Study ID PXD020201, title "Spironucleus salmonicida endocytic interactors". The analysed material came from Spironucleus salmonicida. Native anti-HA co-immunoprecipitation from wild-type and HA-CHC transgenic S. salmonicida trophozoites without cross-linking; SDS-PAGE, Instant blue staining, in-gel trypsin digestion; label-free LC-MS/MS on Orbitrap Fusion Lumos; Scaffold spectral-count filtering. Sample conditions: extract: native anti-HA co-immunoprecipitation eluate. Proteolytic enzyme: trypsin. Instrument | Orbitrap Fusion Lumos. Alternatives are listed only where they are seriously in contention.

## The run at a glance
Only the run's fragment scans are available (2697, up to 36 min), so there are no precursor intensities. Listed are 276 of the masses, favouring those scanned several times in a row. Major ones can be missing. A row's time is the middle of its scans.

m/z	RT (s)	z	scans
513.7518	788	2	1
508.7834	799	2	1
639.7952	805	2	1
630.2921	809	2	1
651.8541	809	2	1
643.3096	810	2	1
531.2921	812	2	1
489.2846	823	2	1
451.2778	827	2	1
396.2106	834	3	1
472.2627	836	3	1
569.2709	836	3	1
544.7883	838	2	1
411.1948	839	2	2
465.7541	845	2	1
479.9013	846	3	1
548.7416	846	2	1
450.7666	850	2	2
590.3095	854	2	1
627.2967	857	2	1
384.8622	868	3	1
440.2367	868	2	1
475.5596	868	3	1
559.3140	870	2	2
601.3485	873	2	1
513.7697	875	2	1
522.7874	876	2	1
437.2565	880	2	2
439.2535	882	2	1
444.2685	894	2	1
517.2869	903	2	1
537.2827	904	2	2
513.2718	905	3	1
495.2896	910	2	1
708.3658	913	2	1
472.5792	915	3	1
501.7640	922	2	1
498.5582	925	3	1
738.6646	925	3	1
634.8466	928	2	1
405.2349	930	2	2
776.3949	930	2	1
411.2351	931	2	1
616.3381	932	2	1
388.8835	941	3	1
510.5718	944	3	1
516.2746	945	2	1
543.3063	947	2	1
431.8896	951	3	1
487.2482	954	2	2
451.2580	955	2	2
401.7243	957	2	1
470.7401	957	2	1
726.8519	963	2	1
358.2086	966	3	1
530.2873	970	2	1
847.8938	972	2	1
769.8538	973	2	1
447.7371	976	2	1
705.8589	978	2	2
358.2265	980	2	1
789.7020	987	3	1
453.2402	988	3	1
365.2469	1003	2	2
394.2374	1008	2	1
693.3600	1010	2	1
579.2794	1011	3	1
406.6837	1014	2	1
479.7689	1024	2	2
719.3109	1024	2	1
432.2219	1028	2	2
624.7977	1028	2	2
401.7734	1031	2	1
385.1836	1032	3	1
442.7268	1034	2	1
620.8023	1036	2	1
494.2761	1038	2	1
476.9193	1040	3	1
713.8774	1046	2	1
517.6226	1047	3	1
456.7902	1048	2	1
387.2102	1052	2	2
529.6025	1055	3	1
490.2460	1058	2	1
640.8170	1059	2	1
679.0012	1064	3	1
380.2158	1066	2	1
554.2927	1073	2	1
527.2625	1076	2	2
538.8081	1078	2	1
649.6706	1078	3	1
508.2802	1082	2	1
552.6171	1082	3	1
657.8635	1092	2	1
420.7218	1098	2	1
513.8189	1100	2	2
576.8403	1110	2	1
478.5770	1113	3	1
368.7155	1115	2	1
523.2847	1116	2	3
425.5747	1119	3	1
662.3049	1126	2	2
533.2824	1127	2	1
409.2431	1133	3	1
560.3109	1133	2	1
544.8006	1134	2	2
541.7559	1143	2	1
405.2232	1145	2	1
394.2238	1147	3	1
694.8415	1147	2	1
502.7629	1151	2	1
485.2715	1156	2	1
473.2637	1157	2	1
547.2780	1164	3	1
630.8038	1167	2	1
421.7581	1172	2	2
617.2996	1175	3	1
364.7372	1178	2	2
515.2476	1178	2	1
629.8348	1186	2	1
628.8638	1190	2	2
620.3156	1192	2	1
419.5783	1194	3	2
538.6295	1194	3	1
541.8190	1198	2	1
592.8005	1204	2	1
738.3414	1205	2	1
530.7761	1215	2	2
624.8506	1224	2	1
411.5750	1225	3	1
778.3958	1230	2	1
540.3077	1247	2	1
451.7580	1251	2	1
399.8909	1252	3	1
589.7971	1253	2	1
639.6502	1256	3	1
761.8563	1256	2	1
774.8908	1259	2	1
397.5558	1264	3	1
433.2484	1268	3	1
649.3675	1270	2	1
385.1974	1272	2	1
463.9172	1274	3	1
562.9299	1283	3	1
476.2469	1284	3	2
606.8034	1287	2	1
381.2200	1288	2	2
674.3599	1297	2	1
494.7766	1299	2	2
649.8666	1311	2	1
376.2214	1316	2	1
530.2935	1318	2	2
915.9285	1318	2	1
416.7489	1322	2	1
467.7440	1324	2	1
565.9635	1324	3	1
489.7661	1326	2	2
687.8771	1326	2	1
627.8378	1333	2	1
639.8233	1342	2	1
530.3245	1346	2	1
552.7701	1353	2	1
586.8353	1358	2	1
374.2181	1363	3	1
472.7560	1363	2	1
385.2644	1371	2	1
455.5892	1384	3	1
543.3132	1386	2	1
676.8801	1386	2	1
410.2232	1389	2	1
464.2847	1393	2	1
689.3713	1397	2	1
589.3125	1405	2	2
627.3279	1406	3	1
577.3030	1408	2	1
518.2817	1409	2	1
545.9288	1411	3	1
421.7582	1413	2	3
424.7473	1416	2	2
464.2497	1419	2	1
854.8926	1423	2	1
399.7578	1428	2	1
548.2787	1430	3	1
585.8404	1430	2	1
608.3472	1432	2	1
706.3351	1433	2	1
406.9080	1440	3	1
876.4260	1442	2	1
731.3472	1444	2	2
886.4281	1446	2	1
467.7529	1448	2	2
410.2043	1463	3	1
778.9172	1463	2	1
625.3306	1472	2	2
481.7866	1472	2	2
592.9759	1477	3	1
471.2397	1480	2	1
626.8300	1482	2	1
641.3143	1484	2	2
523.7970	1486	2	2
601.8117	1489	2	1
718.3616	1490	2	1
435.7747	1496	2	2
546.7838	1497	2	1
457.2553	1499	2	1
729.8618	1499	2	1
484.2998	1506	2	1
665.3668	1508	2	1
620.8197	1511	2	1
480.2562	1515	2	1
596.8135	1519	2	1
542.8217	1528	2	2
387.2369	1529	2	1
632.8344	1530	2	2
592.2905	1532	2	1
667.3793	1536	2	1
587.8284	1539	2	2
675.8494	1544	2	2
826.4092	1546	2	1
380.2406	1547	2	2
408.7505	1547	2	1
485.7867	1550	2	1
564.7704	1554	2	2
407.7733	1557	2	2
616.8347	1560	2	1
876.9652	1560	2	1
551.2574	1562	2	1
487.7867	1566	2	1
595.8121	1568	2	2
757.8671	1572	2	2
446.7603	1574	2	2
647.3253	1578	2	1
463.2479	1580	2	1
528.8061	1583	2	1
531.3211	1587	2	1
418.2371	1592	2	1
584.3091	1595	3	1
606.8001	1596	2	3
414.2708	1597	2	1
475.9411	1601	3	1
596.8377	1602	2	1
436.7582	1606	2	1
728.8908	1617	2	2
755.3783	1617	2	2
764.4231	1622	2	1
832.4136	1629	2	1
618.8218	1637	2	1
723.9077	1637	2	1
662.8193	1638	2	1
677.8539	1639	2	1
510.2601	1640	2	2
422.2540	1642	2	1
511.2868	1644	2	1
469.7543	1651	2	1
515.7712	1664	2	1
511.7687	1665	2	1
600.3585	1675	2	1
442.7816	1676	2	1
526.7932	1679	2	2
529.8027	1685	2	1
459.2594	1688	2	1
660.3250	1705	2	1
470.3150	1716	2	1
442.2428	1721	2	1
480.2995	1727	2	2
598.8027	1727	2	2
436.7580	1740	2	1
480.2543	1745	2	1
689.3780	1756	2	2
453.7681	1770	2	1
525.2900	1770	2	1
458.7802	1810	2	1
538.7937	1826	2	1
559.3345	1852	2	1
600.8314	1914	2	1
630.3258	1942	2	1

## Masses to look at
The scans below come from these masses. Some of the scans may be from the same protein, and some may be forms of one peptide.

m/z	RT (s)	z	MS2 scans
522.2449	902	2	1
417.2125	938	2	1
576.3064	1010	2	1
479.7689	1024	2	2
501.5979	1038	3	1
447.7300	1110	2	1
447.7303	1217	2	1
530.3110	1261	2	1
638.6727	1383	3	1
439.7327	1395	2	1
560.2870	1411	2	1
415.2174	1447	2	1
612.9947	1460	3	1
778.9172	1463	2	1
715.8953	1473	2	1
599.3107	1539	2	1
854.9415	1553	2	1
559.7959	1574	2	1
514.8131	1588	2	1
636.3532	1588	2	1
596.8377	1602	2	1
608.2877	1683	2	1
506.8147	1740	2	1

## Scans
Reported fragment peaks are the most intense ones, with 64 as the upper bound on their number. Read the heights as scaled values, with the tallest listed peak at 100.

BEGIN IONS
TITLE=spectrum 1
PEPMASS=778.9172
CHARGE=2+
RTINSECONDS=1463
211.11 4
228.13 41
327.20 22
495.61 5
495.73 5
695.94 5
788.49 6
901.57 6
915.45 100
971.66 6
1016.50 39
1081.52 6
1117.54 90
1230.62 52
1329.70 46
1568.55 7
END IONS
Candidate sequences:
* VQVLTTPENELSAR: highly likely
Ions assigned:
b2-NH3	211.11
b2	228.13
b3	327.20
y8	915.45
y9	1016.50
y10	1117.54
y11	1230.62
y12	1329.70

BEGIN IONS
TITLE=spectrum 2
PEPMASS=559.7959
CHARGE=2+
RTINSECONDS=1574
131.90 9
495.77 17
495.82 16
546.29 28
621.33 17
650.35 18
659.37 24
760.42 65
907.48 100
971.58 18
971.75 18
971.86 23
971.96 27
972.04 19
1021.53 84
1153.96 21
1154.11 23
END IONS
Candidate sequences:
* PNFTIEEIR: almost certain
Ions assigned:
y4	546.29
y5	659.37
y6	760.42
y7	907.48
y8	1021.53

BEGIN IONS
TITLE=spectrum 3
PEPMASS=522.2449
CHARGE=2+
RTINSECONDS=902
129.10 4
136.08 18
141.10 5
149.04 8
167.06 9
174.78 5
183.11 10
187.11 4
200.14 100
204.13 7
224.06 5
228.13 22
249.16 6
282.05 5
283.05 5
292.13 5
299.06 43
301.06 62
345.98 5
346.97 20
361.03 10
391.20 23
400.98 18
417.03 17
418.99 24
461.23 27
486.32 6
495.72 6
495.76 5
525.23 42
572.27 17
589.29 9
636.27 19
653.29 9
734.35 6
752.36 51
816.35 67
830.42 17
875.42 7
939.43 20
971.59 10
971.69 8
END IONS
Candidate sequences:
* NLYQSSM(ox)GK: almost certain
Ions assigned:
y1-H2O	129.10
imm. Y	136.08
y2-NH3	187.11
a2	200.14
y2	204.13
b2	228.13
int(YQ)	292.13
b3	391.20
y5-CH4SO	461.23
y5	525.23
y6-CH4SO	589.29
y6-NH3	636.27
y6	653.29
y7-CH4SO	752.36
y7	816.35

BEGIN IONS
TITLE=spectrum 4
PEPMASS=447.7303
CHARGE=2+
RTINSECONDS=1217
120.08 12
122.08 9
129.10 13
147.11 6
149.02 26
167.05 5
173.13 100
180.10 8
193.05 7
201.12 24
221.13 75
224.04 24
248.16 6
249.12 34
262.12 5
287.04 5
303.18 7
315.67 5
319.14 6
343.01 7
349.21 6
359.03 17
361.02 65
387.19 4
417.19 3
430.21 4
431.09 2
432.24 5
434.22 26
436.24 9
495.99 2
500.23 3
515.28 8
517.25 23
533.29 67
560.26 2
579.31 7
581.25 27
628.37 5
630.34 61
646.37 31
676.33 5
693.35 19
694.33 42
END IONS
Candidate sequences:
* TVLM(ox)MGAR: almost certain
Ions assigned:
a2	173.13
b2	201.12
y3	303.18
y4-NH3	417.19
y4	434.22
y5-CH4SO	517.25
y5	581.25
y6-CH4SO	630.34
y6	694.33

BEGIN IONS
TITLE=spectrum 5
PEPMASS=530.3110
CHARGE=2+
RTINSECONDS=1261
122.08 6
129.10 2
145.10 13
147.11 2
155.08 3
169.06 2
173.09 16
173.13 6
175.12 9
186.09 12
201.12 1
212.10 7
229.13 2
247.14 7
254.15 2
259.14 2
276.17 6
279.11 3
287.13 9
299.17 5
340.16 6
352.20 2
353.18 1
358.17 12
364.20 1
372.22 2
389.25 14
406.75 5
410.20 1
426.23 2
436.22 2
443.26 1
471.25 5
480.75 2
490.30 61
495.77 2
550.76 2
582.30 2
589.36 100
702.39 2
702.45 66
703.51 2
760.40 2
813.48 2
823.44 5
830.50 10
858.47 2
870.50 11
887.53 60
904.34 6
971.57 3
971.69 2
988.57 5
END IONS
Candidate sequences:
* ATGQIVTITR: almost certain
Ions assigned:
a2	145.10
b2-H2O	155.08
b2	173.09
int(VT-CO)	173.13
y1	175.12
int(GQ)	186.09
int(VT)	201.12
b3-H2O	212.10
y2-NH3	259.14
y2	276.17
int(TGQ)	287.13
int(GQI)	299.17
b4-H2O	340.16
b4	358.17
y3-NH3	372.22
y3	389.25
y7-H2O++	406.75
a5	443.26
b5	471.25
y4	490.30
y5	589.36
y6	702.45
y7-NH3	813.48
y7	830.50
y8-NH3	870.50
y8	887.53
y9	988.57

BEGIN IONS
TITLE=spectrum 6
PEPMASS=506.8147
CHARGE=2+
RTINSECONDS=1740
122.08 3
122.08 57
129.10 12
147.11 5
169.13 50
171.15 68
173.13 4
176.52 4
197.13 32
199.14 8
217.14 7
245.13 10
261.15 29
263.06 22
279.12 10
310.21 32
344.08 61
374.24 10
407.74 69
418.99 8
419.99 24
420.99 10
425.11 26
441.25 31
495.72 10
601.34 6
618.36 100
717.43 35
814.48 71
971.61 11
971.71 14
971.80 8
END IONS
Candidate sequences:
* VVPVLMLNK: almost certain
Ions assigned:
y1-H2O	129.10
y1	147.11
int(VP-CO)	169.13
a2	171.15
int(VP)	197.13
b2	199.14
int(LM-CO)	217.14
int(LM)	245.13
y2	261.15
int(PVL)	310.21
y3	374.24
y7++	407.74
int(PVLM)	441.25
y5-NH3	601.34
y5	618.36
y6	717.43
y7	814.48

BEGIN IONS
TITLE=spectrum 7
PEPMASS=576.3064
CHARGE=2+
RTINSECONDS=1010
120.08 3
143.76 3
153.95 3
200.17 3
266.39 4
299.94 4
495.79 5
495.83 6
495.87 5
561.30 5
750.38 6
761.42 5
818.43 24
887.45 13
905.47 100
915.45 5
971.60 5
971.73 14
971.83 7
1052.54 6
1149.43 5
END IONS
Candidate sequences:
* VFSGTVQTGQK: almost certain
Ions assigned:
imm. F	120.08
y5	561.30
y7	761.42
y8	818.43
y9-H2O	887.45
y9	905.47
y10	1052.54

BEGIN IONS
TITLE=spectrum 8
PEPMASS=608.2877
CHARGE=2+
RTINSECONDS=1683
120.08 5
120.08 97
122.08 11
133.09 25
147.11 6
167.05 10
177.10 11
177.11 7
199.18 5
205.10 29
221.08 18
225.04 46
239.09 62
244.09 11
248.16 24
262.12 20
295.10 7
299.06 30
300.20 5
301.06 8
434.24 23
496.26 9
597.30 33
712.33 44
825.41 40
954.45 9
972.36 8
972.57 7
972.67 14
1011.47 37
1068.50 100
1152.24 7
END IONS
Candidate sequences:
* FGGELDYWTK: almost certain
Ions assigned:
imm. F	120.08
y1	147.11
a2	177.10
b2	205.10
int(GGE)	244.09
y2	248.16
b3	262.12
y3	434.24
y4	597.30
y5	712.33
y6	825.41
y7	954.45
y8	1011.47
y9	1068.50

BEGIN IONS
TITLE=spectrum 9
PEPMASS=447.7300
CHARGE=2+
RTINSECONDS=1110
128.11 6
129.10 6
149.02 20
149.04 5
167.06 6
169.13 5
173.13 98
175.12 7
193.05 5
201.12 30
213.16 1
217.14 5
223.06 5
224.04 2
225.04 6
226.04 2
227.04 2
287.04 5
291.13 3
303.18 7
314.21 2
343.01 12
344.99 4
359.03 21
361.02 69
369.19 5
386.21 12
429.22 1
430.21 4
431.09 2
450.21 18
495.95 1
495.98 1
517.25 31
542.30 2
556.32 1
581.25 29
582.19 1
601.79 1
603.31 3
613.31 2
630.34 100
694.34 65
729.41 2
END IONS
The same precursor as scan 4, but 2 min earlier. A modification may sit on another residue here, which would move the fragments between the two sites. Recurring here: scan 4's b2, y3, y5 and y6.
Candidate sequences:
* TVLMM(ox)GAR: almost certain
Ions assigned:
a2	173.13
y1	175.12
b2	201.12
int(VL)	213.16
y5++	291.13
y3	303.18
b3	314.21
y4-CH4SO	386.21
y4	450.21
y5-CH4SO	517.25
y5	581.25
y6-CH4SO	630.34
y6	694.34
y7-CH4SO	729.41

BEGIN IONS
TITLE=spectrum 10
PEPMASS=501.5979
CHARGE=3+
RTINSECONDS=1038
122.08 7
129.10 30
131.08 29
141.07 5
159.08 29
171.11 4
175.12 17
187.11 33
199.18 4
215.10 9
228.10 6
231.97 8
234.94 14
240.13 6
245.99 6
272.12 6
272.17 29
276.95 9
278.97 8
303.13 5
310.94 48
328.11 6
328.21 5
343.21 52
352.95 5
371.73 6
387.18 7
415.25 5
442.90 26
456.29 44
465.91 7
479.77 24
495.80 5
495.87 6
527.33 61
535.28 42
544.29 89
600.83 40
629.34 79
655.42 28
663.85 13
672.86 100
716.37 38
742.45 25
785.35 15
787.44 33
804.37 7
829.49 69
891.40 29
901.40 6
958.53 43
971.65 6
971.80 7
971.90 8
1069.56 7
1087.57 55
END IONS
Candidate sequences:
* ASSGIEESSKAIAPR: almost certain
Ions assigned:
a2	131.08
b2-H2O	141.07
b2	159.08
int(GI)	171.11
y1	175.12
b3-H2O	228.10
y2	272.17
b4	303.13
y6++	328.21
y3	343.21
y7++	371.73
int(SGIE)	387.18
y8++	415.25
y4	456.29
y9++	479.77
y5	527.33
y10-H2O++	535.28
y10++	544.29
y11++	600.83
y12++	629.34
y6	655.42
y13-H2O++	663.85
y13++	672.86
y14++	716.37
y7	742.45
y8	829.49
y9	958.53
y10-H2O	1069.56
y10	1087.57

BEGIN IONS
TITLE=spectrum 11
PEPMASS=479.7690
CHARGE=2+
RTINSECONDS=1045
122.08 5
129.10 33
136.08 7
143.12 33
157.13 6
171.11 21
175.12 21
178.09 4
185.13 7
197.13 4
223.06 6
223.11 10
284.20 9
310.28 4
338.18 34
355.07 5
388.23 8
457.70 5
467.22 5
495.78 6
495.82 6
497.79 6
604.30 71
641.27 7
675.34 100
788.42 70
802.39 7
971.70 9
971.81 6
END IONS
Candidate sequences:
* AVIASEVNR: almost certain
Ions assigned:
a2	143.12
int(IA-CO)	157.13
b2	171.11
y1	175.12
int(IA)	185.13
b3	284.20
y3	388.23
y5	604.30
y6	675.34
y7	788.42

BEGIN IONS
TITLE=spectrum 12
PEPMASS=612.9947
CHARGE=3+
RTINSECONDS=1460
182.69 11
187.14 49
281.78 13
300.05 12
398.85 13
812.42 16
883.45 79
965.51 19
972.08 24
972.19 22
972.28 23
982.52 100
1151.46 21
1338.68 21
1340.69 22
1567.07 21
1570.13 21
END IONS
Candidate sequences:
* TIGQVNELVTTYQDKK: about even
Ions assigned:
a2	187.14
y7	883.45
y8-NH3	965.51
y8	982.52
y11	1338.68

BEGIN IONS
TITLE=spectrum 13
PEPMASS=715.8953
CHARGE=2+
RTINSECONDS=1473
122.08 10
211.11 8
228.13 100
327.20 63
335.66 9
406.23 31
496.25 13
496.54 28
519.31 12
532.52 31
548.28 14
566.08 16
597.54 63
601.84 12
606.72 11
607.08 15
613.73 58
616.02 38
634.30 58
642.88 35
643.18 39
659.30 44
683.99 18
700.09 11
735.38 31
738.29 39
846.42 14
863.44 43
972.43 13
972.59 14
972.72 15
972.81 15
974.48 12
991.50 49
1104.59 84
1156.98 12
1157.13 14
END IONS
Candidate sequences:
* LNVLQQSELASTK: almost certain
Ions assigned:
b2-NH3	211.11
b2	228.13
b3	327.20
y4	406.23
y5	519.31
y7	735.38
y8-NH3	846.42
y8	863.44
y9-NH3	974.48
y9	991.50
y10	1104.59

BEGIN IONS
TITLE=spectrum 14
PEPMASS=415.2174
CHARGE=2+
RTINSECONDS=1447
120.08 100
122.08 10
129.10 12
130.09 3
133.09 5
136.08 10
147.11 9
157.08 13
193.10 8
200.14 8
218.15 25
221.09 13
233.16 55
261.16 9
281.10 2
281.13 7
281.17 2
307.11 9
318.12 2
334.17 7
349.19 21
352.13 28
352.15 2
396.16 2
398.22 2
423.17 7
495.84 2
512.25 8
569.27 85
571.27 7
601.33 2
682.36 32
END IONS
Candidate sequences:
* FLGYMAK: almost certain
Ions assigned:
imm. F	120.08
y1-H2O	129.10
y1-NH3	130.09
imm. Y	136.08
y1	147.11
int(GY-CO)	193.10
y2-H2O	200.14
y2	218.15
int(GY)	221.09
a2	233.16
b2	261.16
int(LGY)	334.17
y3	349.19
int(GYM)	352.13
int(GYMA)	423.17
y4	512.25
y5	569.27
y6	682.36

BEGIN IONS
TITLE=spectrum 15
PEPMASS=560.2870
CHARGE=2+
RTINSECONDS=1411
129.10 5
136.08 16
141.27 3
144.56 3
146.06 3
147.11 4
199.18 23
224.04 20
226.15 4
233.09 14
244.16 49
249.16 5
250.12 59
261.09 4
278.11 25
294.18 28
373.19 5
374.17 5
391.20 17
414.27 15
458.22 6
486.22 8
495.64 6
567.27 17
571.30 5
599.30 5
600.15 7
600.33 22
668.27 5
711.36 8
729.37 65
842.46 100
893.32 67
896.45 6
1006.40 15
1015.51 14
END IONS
Candidate sequences:
* NYLEADGLPK: almost certain
Ions assigned:
y1-H2O	129.10
imm. Y	136.08
y1	147.11
y2-H2O	226.15
y2	244.16
a2	250.12
b2-NH3	261.09
b2	278.11
b3-H2O	373.19
b3-NH3	374.17
b3	391.20
y4	414.27
y6	600.33
y7-H2O	711.36
y7	729.37
y8	842.46

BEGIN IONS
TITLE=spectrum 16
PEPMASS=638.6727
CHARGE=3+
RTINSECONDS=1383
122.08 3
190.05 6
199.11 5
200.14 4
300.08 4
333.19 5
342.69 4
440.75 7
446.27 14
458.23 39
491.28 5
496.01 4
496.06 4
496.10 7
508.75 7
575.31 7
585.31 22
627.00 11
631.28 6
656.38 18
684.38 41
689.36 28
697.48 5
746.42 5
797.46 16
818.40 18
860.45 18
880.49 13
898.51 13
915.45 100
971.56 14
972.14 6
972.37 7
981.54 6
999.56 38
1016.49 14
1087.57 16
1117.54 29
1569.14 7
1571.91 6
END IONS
Relative to scan 1, this peptide measures about 357.18 Da heavier. The peaks in common include that scan's y8, y9 and y10. Shifted by that mass: that scan's b2 to 585.31 (b5 here), b3 to 684.38 (b6 here).
Candidate sequences:
* SNRVQVLTTPENELSAR: almost certain
Ions assigned:
int(TP)	199.11
y3	333.19
b6++	342.69
b8-H2O++	440.75
y4	446.27
y8++	458.23
b9-H2O++	491.28
y9++	508.75
y5	575.31
b5	585.31
a6	656.38
b6	684.38
y6	689.36
b7	797.46
y7	818.40
b8-H2O	880.49
b8	898.51
y8	915.45
a9	971.56
b9-H2O	981.54
b9	999.56
y9	1016.49
y10	1117.54

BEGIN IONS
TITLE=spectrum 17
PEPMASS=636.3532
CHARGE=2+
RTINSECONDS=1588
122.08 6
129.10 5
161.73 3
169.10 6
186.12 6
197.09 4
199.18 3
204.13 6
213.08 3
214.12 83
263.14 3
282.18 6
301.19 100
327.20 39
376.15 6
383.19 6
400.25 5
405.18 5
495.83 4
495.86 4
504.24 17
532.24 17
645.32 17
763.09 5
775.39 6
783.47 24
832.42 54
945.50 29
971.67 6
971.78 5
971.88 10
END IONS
Candidate sequences:
* VNILGPDYVPGK: almost certain
Ions assigned:
y1-H2O	129.10
a2	186.12
b2-NH3	197.09
y2	204.13
int(PD)	213.08
b2	214.12
int(YV)	263.14
y3	301.19
b3	327.20
int(PDY)	376.15
int(LGPD)	383.19
y4	400.25
y7	775.39
y8	832.42
y9	945.50

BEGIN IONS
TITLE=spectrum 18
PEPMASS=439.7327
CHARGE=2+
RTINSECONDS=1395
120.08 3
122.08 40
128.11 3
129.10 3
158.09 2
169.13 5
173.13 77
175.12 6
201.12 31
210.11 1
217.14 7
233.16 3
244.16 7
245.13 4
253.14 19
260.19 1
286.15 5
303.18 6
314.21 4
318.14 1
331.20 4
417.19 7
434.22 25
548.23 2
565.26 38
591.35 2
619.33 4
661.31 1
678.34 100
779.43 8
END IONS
Compared with scan 9, this peptide measures about 15.99 Da lighter. Shared peaks include that scan's b2, b3, y1 and y3. Shifted by that mass: that scan's y4 to 434.22, y5 to 565.26, y6 to 678.34.
Candidate sequences:
* TVLMMGAR: almost certain
Ions assigned:
y1-NH3	158.09
a2	173.13
y1	175.12
b2	201.12
int(LM-CO)	217.14
int(LM)	245.13
y3-NH3	286.15
y3	303.18
b3	314.21
y4-NH3	417.19
y4	434.22
y5-NH3	548.23
y5	565.26
y6-NH3	661.31
y6	678.34

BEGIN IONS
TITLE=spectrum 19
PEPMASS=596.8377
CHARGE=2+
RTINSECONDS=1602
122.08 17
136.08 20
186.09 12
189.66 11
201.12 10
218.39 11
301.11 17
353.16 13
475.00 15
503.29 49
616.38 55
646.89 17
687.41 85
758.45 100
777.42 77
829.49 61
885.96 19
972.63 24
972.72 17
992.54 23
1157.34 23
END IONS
Candidate sequences:
* LSYAAAISQIR: almost certain
Ions assigned:
imm. Y	136.08
b2	201.12
y4	503.29
y5	616.38
y6	687.41
y7	758.45
y8	829.49
y9	992.54

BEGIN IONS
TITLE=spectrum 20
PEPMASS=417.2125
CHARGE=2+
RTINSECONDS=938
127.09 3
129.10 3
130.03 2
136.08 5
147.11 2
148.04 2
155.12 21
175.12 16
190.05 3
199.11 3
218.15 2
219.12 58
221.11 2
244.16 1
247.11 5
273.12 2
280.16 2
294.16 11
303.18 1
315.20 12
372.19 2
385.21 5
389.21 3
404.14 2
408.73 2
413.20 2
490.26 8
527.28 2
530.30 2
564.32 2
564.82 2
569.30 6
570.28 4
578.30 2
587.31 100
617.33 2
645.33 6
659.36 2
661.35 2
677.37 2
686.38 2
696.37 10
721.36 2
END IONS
Candidate sequences:
* M(ox)VPTVDR: almost certain
Ions assigned:
y1	175.12
int(PT)	199.11
a2	219.12
b2	247.11
y2-NH3	273.12
b3-CH4SO	280.16
y5++	294.16
y3-NH3	372.19
precursor-CH4SO++	385.21
y3	389.21
int(PTVD)	413.20
y4	490.26
y5-H2O	569.30
y5-NH3	570.28
y5	587.31
y6	686.38

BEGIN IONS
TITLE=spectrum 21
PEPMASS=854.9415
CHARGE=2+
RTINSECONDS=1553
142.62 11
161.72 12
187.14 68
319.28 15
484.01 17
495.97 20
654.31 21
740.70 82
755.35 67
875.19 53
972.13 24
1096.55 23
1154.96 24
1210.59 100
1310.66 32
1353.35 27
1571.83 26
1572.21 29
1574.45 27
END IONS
Candidate sequences:
* TIGQVNELVTTYQDK: highly likely
Ions assigned:
a2	187.14
y5	654.31
y6	755.35
y9	1096.55
y10	1210.59

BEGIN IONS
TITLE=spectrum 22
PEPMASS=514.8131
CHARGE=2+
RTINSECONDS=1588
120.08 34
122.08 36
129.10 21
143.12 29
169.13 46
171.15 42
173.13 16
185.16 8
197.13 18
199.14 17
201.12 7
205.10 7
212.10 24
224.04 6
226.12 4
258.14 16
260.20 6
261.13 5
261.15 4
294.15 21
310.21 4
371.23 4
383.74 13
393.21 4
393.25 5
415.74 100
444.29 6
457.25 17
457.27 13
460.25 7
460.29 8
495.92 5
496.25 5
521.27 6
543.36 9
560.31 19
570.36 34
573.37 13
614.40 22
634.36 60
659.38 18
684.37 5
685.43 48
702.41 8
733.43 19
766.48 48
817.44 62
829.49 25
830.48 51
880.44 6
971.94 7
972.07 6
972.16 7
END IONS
Against scan 6, this peptide measures about 16.00 Da heavier. Shared peaks include scan 6's b2 and y2. Moved by the same mass, divided by the ion's charge: scan 6's y5 to 634.36, y6 to 733.43, y7 to 830.48, y7++ to 415.74.
Candidate sequences:
* VVPVLM(ox)LNK: almost certain
Ions assigned:
y1-H2O	129.10
a2	171.15
b2	199.14
y2	261.15
int(PVL)	310.21
y7-CH4SO++	383.74
y7++	415.74
int(PVLM(ox))	457.25
y4-CH4SO	457.27
y4	521.27
y5-CH4SO	570.36
y5	634.36
int(PVLM(ox)LN)	684.37
y6	733.43
y7-CH4SO	766.48
y7	830.48
Likely also present: SLGLVLANSR/2 at m/z 515.31, with b2 201.12, b3 258.14, b4 371.23, y5 560.31, y6 659.38, y8 829.49

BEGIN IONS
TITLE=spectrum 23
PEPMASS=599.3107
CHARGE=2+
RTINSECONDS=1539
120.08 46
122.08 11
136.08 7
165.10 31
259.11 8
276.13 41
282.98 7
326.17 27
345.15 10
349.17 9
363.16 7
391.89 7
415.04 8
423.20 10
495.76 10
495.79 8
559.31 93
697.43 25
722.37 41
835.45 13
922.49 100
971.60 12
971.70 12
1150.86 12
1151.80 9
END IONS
Candidate sequences:
* FQSLYPIDSK: almost certain
Ions assigned:
imm. F	120.08
imm. Y	136.08
b2-NH3	259.11
b2	276.13
int(PID)	326.17
b3-H2O	345.15
y3	349.17
b3	363.16
y5	559.31
y6	722.37
y7	835.45
y8	922.49

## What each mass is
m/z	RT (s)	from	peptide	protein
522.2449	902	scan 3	NLYQSSM(ox)GK	DNA-directed RNA polymerase subunit beta (V6LM98)
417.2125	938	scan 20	M(ox)VPTVDR	Elongation factor 2 (V6LIQ4)
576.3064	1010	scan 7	VFSGTVQTGQK	Elongation factor 2 (V6LIQ4)
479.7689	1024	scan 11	AVIASEVNR	DNA-directed RNA polymerase subunit beta (V6LM98)
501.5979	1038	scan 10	ASSGIEESSKAIAPR	DNA-directed RNA polymerase subunit beta (V6LM98)
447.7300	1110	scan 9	TVLMM(ox)GAR	Elongation factor 2 (V6LIQ4)
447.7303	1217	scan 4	TVLM(ox)MGAR	Elongation factor 2 (V6LIQ4)
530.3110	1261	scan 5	ATGQIVTITR	DNA-directed RNA polymerase subunit beta (V6LM98)
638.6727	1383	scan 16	SNRVQVLTTPENELSAR	DNA-directed RNA polymerase subunit beta (V6LM98)
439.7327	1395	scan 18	TVLMMGAR	Elongation factor 2 (V6LIQ4)
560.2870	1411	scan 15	NYLEADGLPK	DNA-directed RNA polymerase subunit beta (V6LM98)
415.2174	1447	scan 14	FLGYMAK	DNA-directed RNA polymerase subunit beta (V6LM98)
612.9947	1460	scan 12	TIGQVNELVTTYQDKK (uncertain)	Elongation factor 2 (V6LIQ4), if the peptide is right
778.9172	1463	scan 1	VQVLTTPENELSAR	DNA-directed RNA polymerase subunit beta (V6LM98)
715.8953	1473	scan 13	LNVLQQSELASTK	DNA-directed RNA polymerase subunit beta (V6LM98)
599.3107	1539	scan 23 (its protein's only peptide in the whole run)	FQSLYPIDSK	Dynein regulatory complex subunit 7 C-terminal domain-containing protein (V6LNV6) (rests on one peptide)
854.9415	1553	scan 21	TIGQVNELVTTYQDK	Elongation factor 2 (V6LIQ4)
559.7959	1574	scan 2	PNFTIEEIR	Elongation factor 2 (V6LIQ4)
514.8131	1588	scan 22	VVPVLM(ox)LNK	Elongation factor 2 (V6LIQ4)
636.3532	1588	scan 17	VNILGPDYVPGK	Elongation factor 2 (V6LIQ4)
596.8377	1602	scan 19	LSYAAAISQIR	DNA-directed RNA polymerase subunit beta (V6LM98)
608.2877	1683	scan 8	FGGELDYWTK	Elongation factor 2 (V6LIQ4)
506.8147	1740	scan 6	VVPVLMLNK	Elongation factor 2 (V6LIQ4)

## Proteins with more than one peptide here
- Scans 1, 3, 5, 10, 11, 13, 14, 15, 16 and 19: 10 peptides of DNA-directed RNA polymerase subunit beta (SS50377_15277, V6LM98). These scans cover residues 171-196, 301-313, 342-348, 457-467, 469-483, 744-752, 874-883 and 1102-1111 of its 1220 residues.
- Scans 2, 4, 6, 7, 8, 9, 17, 18, 20, 21 and 22: 8 peptides of Elongation factor 2 (SS50377_15477, V6LIQ4). These scans cover residues 2-10, 146-154, 176-190, 228-237, 380-386, 395-417 and 429-436 of its 841 residues. Scan 12 may belong here too.